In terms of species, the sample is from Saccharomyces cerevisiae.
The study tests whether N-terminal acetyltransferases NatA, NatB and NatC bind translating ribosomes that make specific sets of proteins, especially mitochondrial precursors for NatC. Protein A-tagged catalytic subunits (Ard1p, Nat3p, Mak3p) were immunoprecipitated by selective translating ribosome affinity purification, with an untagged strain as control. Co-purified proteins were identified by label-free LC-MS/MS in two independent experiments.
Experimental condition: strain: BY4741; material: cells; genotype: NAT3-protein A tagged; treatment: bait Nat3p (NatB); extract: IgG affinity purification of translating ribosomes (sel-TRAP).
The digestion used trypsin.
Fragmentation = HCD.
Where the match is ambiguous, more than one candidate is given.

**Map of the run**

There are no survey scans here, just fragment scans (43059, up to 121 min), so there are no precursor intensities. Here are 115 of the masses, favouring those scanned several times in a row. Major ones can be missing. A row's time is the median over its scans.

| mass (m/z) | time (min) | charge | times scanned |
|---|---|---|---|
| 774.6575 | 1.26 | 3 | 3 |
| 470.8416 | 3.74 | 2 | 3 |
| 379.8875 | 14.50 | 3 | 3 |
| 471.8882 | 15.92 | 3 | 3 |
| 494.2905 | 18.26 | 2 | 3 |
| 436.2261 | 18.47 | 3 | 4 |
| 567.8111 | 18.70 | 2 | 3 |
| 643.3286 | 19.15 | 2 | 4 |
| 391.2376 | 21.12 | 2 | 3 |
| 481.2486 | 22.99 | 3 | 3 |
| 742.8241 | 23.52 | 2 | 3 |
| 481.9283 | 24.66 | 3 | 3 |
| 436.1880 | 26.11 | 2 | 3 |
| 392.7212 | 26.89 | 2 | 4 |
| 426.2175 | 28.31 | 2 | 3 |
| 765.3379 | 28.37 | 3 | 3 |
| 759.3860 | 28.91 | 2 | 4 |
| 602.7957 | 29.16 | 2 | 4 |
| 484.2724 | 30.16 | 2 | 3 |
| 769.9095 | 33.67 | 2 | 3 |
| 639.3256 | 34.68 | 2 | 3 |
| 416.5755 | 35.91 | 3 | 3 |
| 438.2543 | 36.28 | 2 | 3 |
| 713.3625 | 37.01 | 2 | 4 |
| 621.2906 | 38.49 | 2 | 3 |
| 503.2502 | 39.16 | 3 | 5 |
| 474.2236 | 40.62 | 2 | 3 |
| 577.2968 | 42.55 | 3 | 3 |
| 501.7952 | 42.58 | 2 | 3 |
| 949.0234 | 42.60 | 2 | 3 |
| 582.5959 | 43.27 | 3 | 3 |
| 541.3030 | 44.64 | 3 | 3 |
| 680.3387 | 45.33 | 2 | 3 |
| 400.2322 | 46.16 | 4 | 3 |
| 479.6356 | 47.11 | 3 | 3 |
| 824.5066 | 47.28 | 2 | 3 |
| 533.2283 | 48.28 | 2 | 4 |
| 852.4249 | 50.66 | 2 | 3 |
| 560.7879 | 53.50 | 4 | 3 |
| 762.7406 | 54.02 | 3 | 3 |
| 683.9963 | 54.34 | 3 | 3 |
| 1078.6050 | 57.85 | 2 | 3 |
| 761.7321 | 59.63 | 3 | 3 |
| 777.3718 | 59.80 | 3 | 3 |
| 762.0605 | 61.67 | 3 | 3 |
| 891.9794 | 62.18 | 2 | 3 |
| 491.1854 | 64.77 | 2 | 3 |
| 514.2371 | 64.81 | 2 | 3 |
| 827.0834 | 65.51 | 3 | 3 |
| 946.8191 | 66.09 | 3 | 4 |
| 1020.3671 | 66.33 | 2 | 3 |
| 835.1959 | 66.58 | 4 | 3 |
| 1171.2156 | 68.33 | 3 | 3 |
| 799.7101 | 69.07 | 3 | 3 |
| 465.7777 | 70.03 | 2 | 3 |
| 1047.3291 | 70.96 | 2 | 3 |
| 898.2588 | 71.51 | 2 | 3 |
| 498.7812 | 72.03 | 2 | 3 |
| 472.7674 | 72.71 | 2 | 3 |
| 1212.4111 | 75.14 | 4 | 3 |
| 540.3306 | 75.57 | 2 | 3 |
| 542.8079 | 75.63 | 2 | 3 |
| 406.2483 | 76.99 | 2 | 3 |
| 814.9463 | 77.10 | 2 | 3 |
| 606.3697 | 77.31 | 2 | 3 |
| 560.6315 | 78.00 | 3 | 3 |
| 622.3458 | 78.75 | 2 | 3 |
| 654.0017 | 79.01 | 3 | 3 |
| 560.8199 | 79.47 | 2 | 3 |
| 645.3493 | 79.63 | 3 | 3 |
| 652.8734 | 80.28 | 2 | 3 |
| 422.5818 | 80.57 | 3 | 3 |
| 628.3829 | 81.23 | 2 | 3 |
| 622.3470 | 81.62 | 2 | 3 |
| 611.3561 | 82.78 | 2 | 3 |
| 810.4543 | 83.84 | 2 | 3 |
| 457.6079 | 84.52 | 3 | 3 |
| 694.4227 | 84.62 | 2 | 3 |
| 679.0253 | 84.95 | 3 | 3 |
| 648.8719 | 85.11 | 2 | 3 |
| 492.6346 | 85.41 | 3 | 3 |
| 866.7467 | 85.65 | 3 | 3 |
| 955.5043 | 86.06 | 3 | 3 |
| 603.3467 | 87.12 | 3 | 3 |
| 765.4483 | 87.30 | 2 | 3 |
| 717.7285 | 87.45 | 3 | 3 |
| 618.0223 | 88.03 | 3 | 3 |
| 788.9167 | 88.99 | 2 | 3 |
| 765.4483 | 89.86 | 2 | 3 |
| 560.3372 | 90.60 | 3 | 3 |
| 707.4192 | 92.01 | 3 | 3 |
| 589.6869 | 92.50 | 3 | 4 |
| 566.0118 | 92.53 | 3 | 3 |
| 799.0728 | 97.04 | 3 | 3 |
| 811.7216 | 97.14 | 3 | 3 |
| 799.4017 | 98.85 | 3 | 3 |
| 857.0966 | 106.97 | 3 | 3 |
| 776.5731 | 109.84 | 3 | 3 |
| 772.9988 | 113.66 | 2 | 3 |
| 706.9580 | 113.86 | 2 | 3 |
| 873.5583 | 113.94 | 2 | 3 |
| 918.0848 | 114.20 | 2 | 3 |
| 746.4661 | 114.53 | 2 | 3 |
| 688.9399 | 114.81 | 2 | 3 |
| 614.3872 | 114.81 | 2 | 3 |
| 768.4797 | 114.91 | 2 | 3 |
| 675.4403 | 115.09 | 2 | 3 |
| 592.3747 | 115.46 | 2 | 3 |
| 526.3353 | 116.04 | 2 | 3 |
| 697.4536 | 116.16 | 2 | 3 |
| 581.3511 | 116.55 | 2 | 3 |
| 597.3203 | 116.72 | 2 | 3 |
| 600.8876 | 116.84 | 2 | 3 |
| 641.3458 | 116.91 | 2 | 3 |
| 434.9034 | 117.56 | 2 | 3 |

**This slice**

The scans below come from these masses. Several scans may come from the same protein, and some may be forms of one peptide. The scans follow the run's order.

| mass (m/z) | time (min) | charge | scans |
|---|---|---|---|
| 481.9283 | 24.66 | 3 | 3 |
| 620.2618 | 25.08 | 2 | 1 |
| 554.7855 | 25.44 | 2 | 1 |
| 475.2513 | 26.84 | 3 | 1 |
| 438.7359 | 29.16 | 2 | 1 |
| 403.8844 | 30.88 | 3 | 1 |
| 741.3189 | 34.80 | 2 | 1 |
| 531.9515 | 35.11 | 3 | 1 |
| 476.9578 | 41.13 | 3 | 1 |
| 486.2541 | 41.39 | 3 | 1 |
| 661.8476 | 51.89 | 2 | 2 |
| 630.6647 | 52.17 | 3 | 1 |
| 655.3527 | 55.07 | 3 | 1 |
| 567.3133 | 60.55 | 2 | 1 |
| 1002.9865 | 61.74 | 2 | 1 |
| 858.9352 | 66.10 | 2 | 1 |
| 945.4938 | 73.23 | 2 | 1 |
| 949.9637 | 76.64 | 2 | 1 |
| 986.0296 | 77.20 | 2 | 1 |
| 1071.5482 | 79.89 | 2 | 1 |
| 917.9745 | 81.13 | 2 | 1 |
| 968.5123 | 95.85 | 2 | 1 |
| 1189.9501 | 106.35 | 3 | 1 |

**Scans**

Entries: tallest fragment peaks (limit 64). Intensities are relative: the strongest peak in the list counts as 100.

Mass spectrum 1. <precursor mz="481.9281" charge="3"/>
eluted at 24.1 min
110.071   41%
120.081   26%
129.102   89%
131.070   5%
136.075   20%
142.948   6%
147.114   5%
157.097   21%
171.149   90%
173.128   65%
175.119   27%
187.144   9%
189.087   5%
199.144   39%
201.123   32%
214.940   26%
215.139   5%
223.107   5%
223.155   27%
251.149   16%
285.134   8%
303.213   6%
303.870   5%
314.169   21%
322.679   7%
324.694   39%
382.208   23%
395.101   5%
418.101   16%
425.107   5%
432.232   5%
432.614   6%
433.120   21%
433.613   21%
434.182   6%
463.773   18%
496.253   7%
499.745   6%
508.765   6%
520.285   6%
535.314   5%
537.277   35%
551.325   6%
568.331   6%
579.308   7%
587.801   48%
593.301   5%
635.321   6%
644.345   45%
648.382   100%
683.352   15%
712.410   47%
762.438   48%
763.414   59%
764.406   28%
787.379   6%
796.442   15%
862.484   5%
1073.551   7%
Match: GVLTGGYLDQHKR (0.99)
Source protein: Structural maintenance of chromosomes protein 3 (SMC3, P47037)
Ion assignments: 175.119 y1; 303.213 y2; 568.331 y4; 683.352 y5; 796.442 y6; 508.765 y8++; 1073.551 y9; 537.277 y9++; 587.801 y10++; 644.345 y11++; 157.097 b2; 129.102 a2; 110.071 imm. H; 136.075 imm. Y

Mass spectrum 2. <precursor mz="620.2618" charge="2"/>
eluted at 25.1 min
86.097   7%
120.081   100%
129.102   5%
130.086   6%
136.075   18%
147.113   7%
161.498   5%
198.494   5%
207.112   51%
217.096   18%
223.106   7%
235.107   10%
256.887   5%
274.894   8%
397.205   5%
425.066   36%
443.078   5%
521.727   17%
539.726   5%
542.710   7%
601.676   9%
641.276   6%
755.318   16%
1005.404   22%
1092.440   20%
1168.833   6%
Match: FSSYNEDYSK (0.99)
Source protein: E3 ubiquitin-protein ligase HEL2 (HEL2, Q05580)
Ion assignments: 147.113 y1; 397.205 y3; 641.276 y5; 755.318 y6; 1005.404 y8; 1092.440 y9; 235.107 b2; 129.102 y1-H2O; 130.086 y1-NH3; 217.096 b2-H2O; 207.112 a2; 120.081 imm. F; 136.075 imm. Y

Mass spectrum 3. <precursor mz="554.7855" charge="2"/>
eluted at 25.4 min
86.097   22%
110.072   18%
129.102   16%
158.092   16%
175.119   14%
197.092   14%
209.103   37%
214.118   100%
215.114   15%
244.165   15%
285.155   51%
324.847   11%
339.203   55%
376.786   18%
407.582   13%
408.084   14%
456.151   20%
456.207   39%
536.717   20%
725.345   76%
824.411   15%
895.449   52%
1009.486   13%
Match: VNAVDSTFQK (0.90)
Source protein: Structural maintenance of chromosomes protein 3 (SMC3, P47037)
Ion assignments: 725.345 y6; 824.411 y7; 895.449 y8; 1009.486 y9; 214.118 b2; 285.155 b3; 129.102 y1-H2O; 197.092 b2-NH3

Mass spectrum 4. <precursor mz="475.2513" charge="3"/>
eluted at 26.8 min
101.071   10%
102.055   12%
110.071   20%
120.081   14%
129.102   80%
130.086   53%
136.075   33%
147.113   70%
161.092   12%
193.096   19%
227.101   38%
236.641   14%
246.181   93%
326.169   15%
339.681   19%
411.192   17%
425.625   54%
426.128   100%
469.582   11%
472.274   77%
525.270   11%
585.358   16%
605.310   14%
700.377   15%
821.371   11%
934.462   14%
Match: ESHKELDLPEVK (0.99)
Source protein: DNA-directed RNA polymerase I subunit RPA43 (RPA43, P46669)
Ion assignments: 147.113 y1; 246.181 y2; 472.274 y4; 236.641 y4++; 585.358 y5; 525.270 b9++; 129.102 y1-H2O; 130.086 y1-NH3; 821.371 b7-H2O; 411.192 b7-H2O++; 934.462 b8-H2O; 102.055 a1; 227.101 int(PE); 326.169 int(DLP); 110.071 imm. H

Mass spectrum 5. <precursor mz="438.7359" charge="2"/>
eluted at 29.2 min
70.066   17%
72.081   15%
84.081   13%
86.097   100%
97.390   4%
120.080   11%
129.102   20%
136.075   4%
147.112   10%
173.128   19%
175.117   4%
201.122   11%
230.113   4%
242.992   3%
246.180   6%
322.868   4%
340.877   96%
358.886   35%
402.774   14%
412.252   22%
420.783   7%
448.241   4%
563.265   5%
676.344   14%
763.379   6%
Match: LSLDSDVK (0.99)
Source protein: Structural maintenance of chromosomes protein 3 (SMC3, P47037)
Ion assignments: 147.112 y1; 246.180 y2; 448.241 y4; 563.265 y5; 676.344 y6; 763.379 y7; 201.122 b2; 129.102 y1-H2O; 173.128 a2; 72.081 imm. V; 84.081 imm. K-NH3; 86.097 imm. L/I

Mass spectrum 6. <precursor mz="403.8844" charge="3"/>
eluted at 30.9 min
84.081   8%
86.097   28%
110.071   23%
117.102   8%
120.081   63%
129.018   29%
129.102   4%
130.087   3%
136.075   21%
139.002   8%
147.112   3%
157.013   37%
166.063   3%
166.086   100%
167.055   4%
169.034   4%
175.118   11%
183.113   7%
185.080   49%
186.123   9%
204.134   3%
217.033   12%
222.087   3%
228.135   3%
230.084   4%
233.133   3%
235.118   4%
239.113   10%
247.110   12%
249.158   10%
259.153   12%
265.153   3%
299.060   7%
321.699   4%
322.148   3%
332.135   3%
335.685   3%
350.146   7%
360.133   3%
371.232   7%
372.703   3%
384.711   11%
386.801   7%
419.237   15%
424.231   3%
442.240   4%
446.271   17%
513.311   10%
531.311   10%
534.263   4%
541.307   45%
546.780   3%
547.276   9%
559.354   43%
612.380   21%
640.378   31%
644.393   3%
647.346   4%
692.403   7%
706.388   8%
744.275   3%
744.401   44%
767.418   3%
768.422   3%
Match: VQTHPLDFPR (0.99)
Source protein: Protein AIR1 (AIR1, P40507)
Ion assignments: 175.118 y1; 419.237 y3; 534.263 y4; 647.346 y5; 744.401 y6; 372.703 y6++; 228.135 b2; 546.780 y9-H2O++; 547.276 y9-NH3++; 86.097 imm. L/I; 110.071 imm. H; 120.081 imm. F

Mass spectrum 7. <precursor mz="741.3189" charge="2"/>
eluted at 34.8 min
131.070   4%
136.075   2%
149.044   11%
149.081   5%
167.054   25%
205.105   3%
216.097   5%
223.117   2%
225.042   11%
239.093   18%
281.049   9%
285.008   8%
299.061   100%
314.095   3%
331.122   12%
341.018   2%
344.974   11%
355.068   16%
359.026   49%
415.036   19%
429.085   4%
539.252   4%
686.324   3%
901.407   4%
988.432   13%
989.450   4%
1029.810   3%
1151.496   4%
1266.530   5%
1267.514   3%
Match: TNDYSSQFSYNR (0.99)
Source protein: Protein AIR1 (AIR1, P40507)
Ion assignments: 539.252 y4; 686.324 y5; 901.407 y7; 988.432 y8; 1151.496 y9; 1266.530 y10; 216.097 b2; 331.122 b3; 314.095 b3-NH3; 136.075 imm. Y

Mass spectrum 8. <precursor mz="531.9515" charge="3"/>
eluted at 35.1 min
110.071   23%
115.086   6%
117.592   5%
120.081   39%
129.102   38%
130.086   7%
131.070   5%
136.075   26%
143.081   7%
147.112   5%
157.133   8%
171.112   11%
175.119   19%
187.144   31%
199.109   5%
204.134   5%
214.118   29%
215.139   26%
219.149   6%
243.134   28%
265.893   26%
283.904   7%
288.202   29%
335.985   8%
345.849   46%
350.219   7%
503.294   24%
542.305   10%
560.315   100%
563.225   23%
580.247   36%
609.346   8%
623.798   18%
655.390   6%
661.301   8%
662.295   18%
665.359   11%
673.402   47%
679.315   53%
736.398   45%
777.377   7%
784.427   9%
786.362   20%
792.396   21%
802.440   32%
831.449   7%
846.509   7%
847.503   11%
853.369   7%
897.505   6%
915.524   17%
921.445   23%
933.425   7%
Match: QHENAVLELGTVQR (0.99)
Source protein: Structural maintenance of chromosomes protein 3 (SMC3, P47037)
Ion assignments: 175.119 y1; 503.294 y4; 560.315 y5; 673.402 y6; 802.440 y7; 915.524 y8; 580.247 b5; 679.315 b6; 792.396 b7; 921.445 b8; 542.305 y5-H2O; 655.390 y6-H2O; 784.427 y7-H2O; 563.225 b5-NH3; 661.301 b6-H2O; 662.295 b6-NH3; 171.112 int(AV); 215.139 int(LE-CO); 243.134 int(LE); 110.071 imm. H

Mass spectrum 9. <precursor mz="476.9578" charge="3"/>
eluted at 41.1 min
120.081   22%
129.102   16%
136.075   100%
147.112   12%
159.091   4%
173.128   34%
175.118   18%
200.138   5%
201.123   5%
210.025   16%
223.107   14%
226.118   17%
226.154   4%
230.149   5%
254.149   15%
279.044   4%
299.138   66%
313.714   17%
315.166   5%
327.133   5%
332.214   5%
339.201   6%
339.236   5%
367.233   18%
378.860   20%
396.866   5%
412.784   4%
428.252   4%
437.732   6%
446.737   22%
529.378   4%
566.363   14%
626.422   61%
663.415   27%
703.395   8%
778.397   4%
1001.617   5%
Match: SLNLPQLPPPKPK (0.99)
Source protein: E3 ubiquitin-protein ligase HEL2 (HEL2, Q05580)
Ion assignments: 147.112 y1; 566.363 y5; 663.415 y6; 332.214 y6++; 1001.617 y9; 201.123 b2; 315.166 b3; 428.252 b4; 129.102 y1-H2O; 226.154 y2-H2O; 173.128 a2

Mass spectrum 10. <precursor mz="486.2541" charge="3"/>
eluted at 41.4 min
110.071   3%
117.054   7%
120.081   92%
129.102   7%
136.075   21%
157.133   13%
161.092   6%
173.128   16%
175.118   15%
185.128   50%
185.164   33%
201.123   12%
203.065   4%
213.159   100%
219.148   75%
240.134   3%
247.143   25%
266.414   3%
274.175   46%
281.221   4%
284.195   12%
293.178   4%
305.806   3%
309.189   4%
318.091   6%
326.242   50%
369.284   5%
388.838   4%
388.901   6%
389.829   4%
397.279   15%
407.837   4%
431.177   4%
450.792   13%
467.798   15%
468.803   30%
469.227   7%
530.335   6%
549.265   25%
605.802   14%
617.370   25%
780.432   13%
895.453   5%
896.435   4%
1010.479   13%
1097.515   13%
Match: FVLSDDYSNLKR (0.99)
Source protein: Structural maintenance of chromosomes protein 3 (SMC3, P47037)
Ion assignments: 175.118 y1; 530.335 y4; 617.370 y5; 309.189 y5++; 780.432 y6; 895.453 y7; 1010.479 y8; 1097.515 y9; 549.265 y9++; 605.802 y10++; 247.143 b2; 219.148 a2; 173.128 int(LS-CO); 185.164 int(VL-CO); 201.123 int(LS); 203.065 int(SD); 213.159 int(VL); 318.091 int(SDD); 431.177 int(LSDD); 120.081 imm. F; 136.075 imm. Y

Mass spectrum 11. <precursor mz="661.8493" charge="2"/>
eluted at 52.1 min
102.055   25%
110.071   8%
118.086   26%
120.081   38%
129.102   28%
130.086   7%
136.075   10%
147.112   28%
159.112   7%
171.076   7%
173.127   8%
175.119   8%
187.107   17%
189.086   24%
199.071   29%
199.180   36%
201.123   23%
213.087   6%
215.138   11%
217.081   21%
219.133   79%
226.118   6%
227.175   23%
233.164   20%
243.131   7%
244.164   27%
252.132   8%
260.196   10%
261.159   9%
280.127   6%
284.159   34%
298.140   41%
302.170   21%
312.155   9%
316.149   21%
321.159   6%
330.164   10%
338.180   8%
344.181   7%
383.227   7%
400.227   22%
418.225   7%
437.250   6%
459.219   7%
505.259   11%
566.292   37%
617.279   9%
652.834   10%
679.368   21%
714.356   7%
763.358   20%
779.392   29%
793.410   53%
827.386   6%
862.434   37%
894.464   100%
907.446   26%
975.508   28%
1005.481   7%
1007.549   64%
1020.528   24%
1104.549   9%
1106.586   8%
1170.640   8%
Match: ESVLTNIEVYR (0.99)
Source protein: Structural maintenance of chromosomes protein 3 (SMC3, P47037)
Ion assignments: 175.119 y1; 338.180 y2; 437.250 y3; 566.292 y4; 679.368 y5; 793.410 y6; 894.464 y7; 1007.549 y8; 217.081 b2; 316.149 b3; 321.159 y2-NH3; 199.071 b2-H2O; 298.140 b3-H2O; 102.055 a1; 189.086 a2; 652.834 prec-H2O++; 136.075 imm. Y

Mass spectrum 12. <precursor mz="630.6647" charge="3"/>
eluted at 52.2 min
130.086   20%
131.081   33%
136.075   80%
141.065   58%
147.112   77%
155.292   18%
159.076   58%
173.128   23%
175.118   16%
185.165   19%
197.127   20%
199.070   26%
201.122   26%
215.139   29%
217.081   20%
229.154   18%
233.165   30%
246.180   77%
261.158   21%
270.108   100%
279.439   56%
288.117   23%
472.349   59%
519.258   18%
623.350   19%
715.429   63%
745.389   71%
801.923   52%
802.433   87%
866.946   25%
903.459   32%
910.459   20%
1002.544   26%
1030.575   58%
Match: ASELDESKDSIQDLIVK (0.99)
Source protein: Structural maintenance of chromosomes protein 3 (SMC3, P47037)
Ion assignments: 147.112 y1; 246.180 y2; 472.349 y4; 715.429 y6; 1030.575 y9; 623.350 y11++; 745.389 y13++; 801.923 y14++; 159.076 b2; 288.117 b3; 130.086 y1-NH3; 229.154 y2-NH3; 141.065 b2-H2O; 270.108 b3-H2O; 131.081 a2; 173.128 int(SI-CO); 199.070 int(SE-H2O); 201.122 int(SI); 217.081 int(SE)

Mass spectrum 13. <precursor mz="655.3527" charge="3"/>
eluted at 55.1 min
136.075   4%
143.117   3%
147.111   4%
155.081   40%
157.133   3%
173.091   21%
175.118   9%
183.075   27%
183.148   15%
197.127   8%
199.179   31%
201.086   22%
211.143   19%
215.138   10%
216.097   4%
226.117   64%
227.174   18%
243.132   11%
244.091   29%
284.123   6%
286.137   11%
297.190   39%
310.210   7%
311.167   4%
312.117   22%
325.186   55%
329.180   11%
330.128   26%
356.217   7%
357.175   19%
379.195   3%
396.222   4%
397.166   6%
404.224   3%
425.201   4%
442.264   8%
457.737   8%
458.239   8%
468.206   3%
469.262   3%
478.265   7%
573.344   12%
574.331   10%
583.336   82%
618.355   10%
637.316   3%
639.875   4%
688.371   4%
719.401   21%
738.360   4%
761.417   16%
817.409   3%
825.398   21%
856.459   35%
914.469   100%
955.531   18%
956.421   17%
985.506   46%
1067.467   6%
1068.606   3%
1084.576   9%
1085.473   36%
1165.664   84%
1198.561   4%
Match: EAELGDAIPIVHTTIAGTR (0.99)
Source protein: Eukaryotic translation initiation factor 6 (TIF6, Q12522)
Ion assignments: 175.118 y1; 404.224 y4; 618.355 y6; 719.401 y7; 856.459 y8; 955.531 y9; 478.265 y9++; 1068.606 y10; 1165.664 y11; 583.336 y11++; 639.875 y12++; 761.417 y15++; 201.086 b2; 330.128 b3; 469.262 y9-H2O++; 574.331 y11-H2O++; 183.075 b2-H2O; 312.117 b3-H2O; 425.201 b4-H2O; 173.091 a2; 244.091 int(GDA); 286.137 int(LGD); 310.210 int(PIV); 357.175 int(LGDA)

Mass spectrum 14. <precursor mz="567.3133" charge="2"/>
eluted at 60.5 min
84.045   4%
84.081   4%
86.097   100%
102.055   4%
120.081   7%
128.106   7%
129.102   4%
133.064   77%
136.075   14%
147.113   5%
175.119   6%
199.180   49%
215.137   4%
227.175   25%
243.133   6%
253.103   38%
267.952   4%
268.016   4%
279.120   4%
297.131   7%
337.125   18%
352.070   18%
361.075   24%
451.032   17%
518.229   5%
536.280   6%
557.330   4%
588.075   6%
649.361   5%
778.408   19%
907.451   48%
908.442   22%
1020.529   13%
Match: ILEELDFVR (0.99)
Source protein: Structural maintenance of chromosomes protein 3 (SMC3, P47037)
Ion assignments: 175.119 y1; 536.280 y4; 649.361 y5; 778.408 y6; 907.451 y7; 1020.529 y8; 227.175 b2; 199.180 a2; 215.137 int(LE-CO); 243.133 int(LE); 84.045 imm. E-H2O; 86.097 imm. L/I; 102.055 imm. E; 120.081 imm. F

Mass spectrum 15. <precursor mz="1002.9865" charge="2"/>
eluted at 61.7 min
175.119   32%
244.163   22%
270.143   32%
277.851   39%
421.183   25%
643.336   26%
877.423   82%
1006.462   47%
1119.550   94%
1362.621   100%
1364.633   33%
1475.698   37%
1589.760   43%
Match: SSIQNLNELESQLQMDR (0.99)
Source protein: Structural maintenance of chromosomes protein 3 (SMC3, P47037)
Ion assignments: 175.119 y1; 421.183 y3; 877.423 y7; 1006.462 y8; 1119.550 y9; 1362.621 y11; 1475.698 y12; 1589.760 y13; 643.336 b6; 270.143 b3-H2O

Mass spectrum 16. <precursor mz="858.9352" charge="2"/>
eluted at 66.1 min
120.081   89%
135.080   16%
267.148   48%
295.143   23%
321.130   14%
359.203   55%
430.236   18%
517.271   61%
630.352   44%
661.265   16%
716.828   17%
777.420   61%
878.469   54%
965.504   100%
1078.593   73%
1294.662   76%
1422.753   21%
Match: FFQSELSTFISAPSR (0.99)
Source protein: E3 ubiquitin-protein ligase HEL2 (HEL2, Q05580)
Ion assignments: 359.203 y3; 430.236 y4; 517.271 y5; 630.352 y6; 777.420 y7; 878.469 y8; 965.504 y9; 1078.593 y10; 1294.662 y12; 295.143 b2; 267.148 a2; 120.081 imm. F

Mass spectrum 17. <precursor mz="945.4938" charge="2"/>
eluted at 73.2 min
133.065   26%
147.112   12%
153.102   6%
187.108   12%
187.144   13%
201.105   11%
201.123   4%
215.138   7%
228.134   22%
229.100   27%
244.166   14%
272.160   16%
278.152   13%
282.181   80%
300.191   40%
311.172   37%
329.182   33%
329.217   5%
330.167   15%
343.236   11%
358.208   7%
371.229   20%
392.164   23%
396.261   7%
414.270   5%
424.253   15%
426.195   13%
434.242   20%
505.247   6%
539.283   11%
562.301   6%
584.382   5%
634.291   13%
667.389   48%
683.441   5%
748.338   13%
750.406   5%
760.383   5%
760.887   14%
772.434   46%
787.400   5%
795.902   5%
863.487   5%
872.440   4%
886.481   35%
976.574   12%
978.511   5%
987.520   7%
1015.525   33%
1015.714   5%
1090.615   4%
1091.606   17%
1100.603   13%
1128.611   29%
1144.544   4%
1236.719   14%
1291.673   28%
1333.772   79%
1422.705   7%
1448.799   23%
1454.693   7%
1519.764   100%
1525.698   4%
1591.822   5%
Match: VSLAPMYLENPLQGVMK (0.99)
Source protein: DNA-directed RNA polymerase I subunit RPA43 (RPA43, P46669)
Ion assignments: 147.112 y1; 278.152 y2; 434.242 y4; 562.301 y5; 772.434 y7; 886.481 y8; 1015.525 y9; 1128.611 y10; 1291.673 y11; 1422.705 y12; 1519.764 y13; 760.383 y13++; 795.902 y14++; 187.108 b2; 300.191 b3; 371.229 b4; 787.400 y14-NH3++; 282.181 b3-H2O; 343.236 a4; 201.105 int(PM-CO); 201.123 int(SL); 229.100 int(PM); 272.160 int(SLA); 392.164 int(PMY); 505.247 int(PMYL); 634.291 int(PMYLE)

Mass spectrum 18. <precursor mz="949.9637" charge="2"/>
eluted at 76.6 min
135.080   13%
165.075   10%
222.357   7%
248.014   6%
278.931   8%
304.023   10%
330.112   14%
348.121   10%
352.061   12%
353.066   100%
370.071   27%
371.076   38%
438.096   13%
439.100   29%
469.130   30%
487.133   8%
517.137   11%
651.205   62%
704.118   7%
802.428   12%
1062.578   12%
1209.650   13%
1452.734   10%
Match: MSEVGDAFIFGLQDELK (0.90)
Source protein: Structural maintenance of chromosomes protein 3 (SMC3, P47037)
Ion assignments: 802.428 y7; 1062.578 y9; 1209.650 y10; 1452.734 y13; 348.121 b3; 330.112 b3-H2O

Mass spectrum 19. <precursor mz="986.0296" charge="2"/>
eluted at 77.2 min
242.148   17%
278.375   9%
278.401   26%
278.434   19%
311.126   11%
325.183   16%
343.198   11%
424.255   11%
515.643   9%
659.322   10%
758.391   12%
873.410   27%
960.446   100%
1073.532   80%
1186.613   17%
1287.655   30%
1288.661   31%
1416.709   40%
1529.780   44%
Match: LQTVLETLLSDVNQNQR (0.99)
Source protein: Structural maintenance of chromosomes protein 3 (SMC3, P47037)
Ion assignments: 659.322 y5; 758.391 y6; 873.410 y7; 960.446 y8; 1073.532 y9; 1186.613 y10; 1287.655 y11; 1416.709 y12; 1529.780 y13; 242.148 b2; 343.198 b3; 325.183 b3-H2O; 424.255 b4-H2O; 1288.661 y11 isotope

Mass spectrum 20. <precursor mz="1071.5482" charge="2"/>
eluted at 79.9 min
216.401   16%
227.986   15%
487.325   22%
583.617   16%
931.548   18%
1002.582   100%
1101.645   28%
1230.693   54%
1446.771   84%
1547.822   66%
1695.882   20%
Match: YGINFTSEEVATETLNLLK (0.90)
Source protein: E3 ubiquitin-protein ligase HEL2 (HEL2, Q05580)
Ion assignments: 487.325 y4; 931.548 y8; 1002.582 y9; 1101.645 y10; 1230.693 y11; 1446.771 y13; 1547.822 y14

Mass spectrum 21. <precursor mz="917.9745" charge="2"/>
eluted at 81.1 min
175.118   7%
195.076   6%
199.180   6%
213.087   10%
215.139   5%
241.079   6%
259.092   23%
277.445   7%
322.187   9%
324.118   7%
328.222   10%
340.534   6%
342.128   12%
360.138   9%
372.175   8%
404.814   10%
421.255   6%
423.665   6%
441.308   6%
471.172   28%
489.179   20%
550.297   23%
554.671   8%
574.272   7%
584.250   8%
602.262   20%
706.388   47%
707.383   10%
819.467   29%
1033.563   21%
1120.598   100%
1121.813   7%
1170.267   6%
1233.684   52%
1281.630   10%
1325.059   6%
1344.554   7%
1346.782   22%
Match: ETEELISDVLGVEVFR (0.99)
Source protein: Eukaryotic translation initiation factor 6 (TIF6, Q12522)
Ion assignments: 175.118 y1; 322.187 y2; 421.255 y3; 550.297 y4; 706.388 y6; 819.467 y7; 1033.563 y9; 1120.598 y10; 1233.684 y11; 1346.782 y12; 360.138 b3; 489.179 b4; 602.262 b5; 213.087 b2-H2O; 342.128 b3-H2O; 471.172 b4-H2O; 584.250 b5-H2O; 574.272 a5; 241.079 int(EE-H2O); 259.092 int(EE); 372.175 int(EEL)

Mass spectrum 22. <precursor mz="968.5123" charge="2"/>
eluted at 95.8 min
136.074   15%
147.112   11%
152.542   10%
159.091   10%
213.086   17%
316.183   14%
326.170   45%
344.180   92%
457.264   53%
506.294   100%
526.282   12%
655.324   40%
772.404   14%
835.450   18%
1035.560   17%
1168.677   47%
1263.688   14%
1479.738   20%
Match: [+42.0106]-STLLSEVESIDTLPYVK (0.99)
Source protein: Protein AIR1 (AIR1, P40507)
Ion assignments: 147.112 y1; 506.294 y4; 835.450 y7; 1035.560 y9; 1263.688 y11; 1479.738 y13; 344.180 b3; 457.264 b4; 772.404 b7; 213.086 b2-H2O; 326.170 b3-H2O; 526.282 b5-H2O; 655.324 b6-H2O; 316.183 a3; 136.074 imm. Y

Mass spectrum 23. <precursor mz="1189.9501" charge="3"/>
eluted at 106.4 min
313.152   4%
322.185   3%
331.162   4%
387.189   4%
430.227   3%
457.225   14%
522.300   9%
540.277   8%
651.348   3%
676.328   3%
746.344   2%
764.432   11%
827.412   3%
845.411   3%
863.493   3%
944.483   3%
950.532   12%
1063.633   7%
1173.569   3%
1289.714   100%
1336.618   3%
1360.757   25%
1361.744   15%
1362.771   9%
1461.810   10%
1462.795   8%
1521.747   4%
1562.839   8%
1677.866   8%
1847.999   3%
Match: GSSVVGAGMVVNDYLAVTGLDTTAPELSVIESIFR (0.99)
Source protein: Eukaryotic translation initiation factor 6 (TIF6, Q12522)
Ion assignments: 322.185 y2; 522.300 y4; 651.348 y5; 764.432 y6; 863.493 y7; 950.532 y8; 1063.633 y9; 1289.714 y11; 1360.757 y12; 1461.810 y13; 1562.839 y14; 1677.866 y15; 1847.999 y17; 331.162 b4; 430.227 b5; 746.344 b9; 845.411 b10; 944.483 b11; 1173.569 b13; 1336.618 b14; 313.152 b4-H2O; 540.277 b7-H2O; 827.412 b10-H2O; 387.189 int(TGLD)

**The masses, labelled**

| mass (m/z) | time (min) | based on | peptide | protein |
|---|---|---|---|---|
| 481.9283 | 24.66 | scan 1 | GVLTGGYLDQHKR | SMC3 |
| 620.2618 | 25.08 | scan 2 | FSSYNEDYSK | HEL2 |
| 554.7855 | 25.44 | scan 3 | VNAVDSTFQK | SMC3 |
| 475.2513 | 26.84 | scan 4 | ESHKELDLPEVK | RPA43 |
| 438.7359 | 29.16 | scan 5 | LSLDSDVK | SMC3 |
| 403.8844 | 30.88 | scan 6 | VQTHPLDFPR | AIR1 |
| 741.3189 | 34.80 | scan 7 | TNDYSSQFSYNR | AIR1 |
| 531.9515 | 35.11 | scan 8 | QHENAVLELGTVQR | SMC3 |
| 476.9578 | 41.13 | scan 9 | SLNLPQLPPPKPK | HEL2 |
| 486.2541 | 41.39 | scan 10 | FVLSDDYSNLKR | SMC3 |
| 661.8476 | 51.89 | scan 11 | ESVLTNIEVYR | SMC3 |
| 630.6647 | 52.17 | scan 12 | ASELDESKDSIQDLIVK | SMC3 |
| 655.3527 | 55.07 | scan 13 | EAELGDAIPIVHTTIAGTR | TIF6 |
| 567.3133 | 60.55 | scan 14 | ILEELDFVR | SMC3 |
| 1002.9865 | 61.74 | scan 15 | SSIQNLNELESQLQMDR | SMC3 |
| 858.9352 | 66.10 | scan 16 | FFQSELSTFISAPSR | HEL2 |
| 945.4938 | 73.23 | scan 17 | VSLAPMYLENPLQGVMK | RPA43 |
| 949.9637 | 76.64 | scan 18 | MSEVGDAFIFGLQDELK | SMC3 |
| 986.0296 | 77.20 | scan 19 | LQTVLETLLSDVNQNQR | SMC3 |
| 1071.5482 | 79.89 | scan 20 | YGINFTSEEVATETLNLLK | HEL2 |
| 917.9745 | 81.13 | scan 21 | ETEELISDVLGVEVFR | TIF6 |
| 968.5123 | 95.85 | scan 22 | [+42.0106]-STLLSEVESIDTLPYVK | AIR1 |
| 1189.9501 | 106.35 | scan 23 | GSSVVGAGMVVNDYLAVTGLDTTAPELSVIESIFR | TIF6 |

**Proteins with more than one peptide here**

- Scans 1, 3, 5, 8, 10, 11, 12, 14, 15, 18 and 19: 11 peptides of Structural maintenance of chromosomes protein 3 (SMC3, P47037). These scans cover residues 47-58, 412-428, 489-505, 596-603, 670-682, 701-709, 734-744, 855-871, 883-896, 1016-1032 and 1038-1047 of its 1230 residues.
- Scans 2, 9, 16 and 20: 4 peptides of E3 ubiquitin-protein ligase HEL2 (HEL2, Q05580). These scans cover residues 133-151, 317-331, 389-398 and 570-582 of its 639 residues.
- Scans 4 and 17: 2 peptides of DNA-directed RNA polymerase I subunit RPA43 (RPA43, P46669). These scans cover residues 47-63 and 290-301 of its 326 residues.
- Scans 6, 7 and 22: 3 peptides of Protein AIR1 (AIR1, P40507). These scans cover residues 2-18, 308-317 and 324-335 of its 360 residues.
- Scans 13, 21 and 23: 3 peptides of Eukaryotic translation initiation factor 6 (TIF6, Q12522). These scans cover residues 39-57, 124-139 and 189-223 of its 245 residues.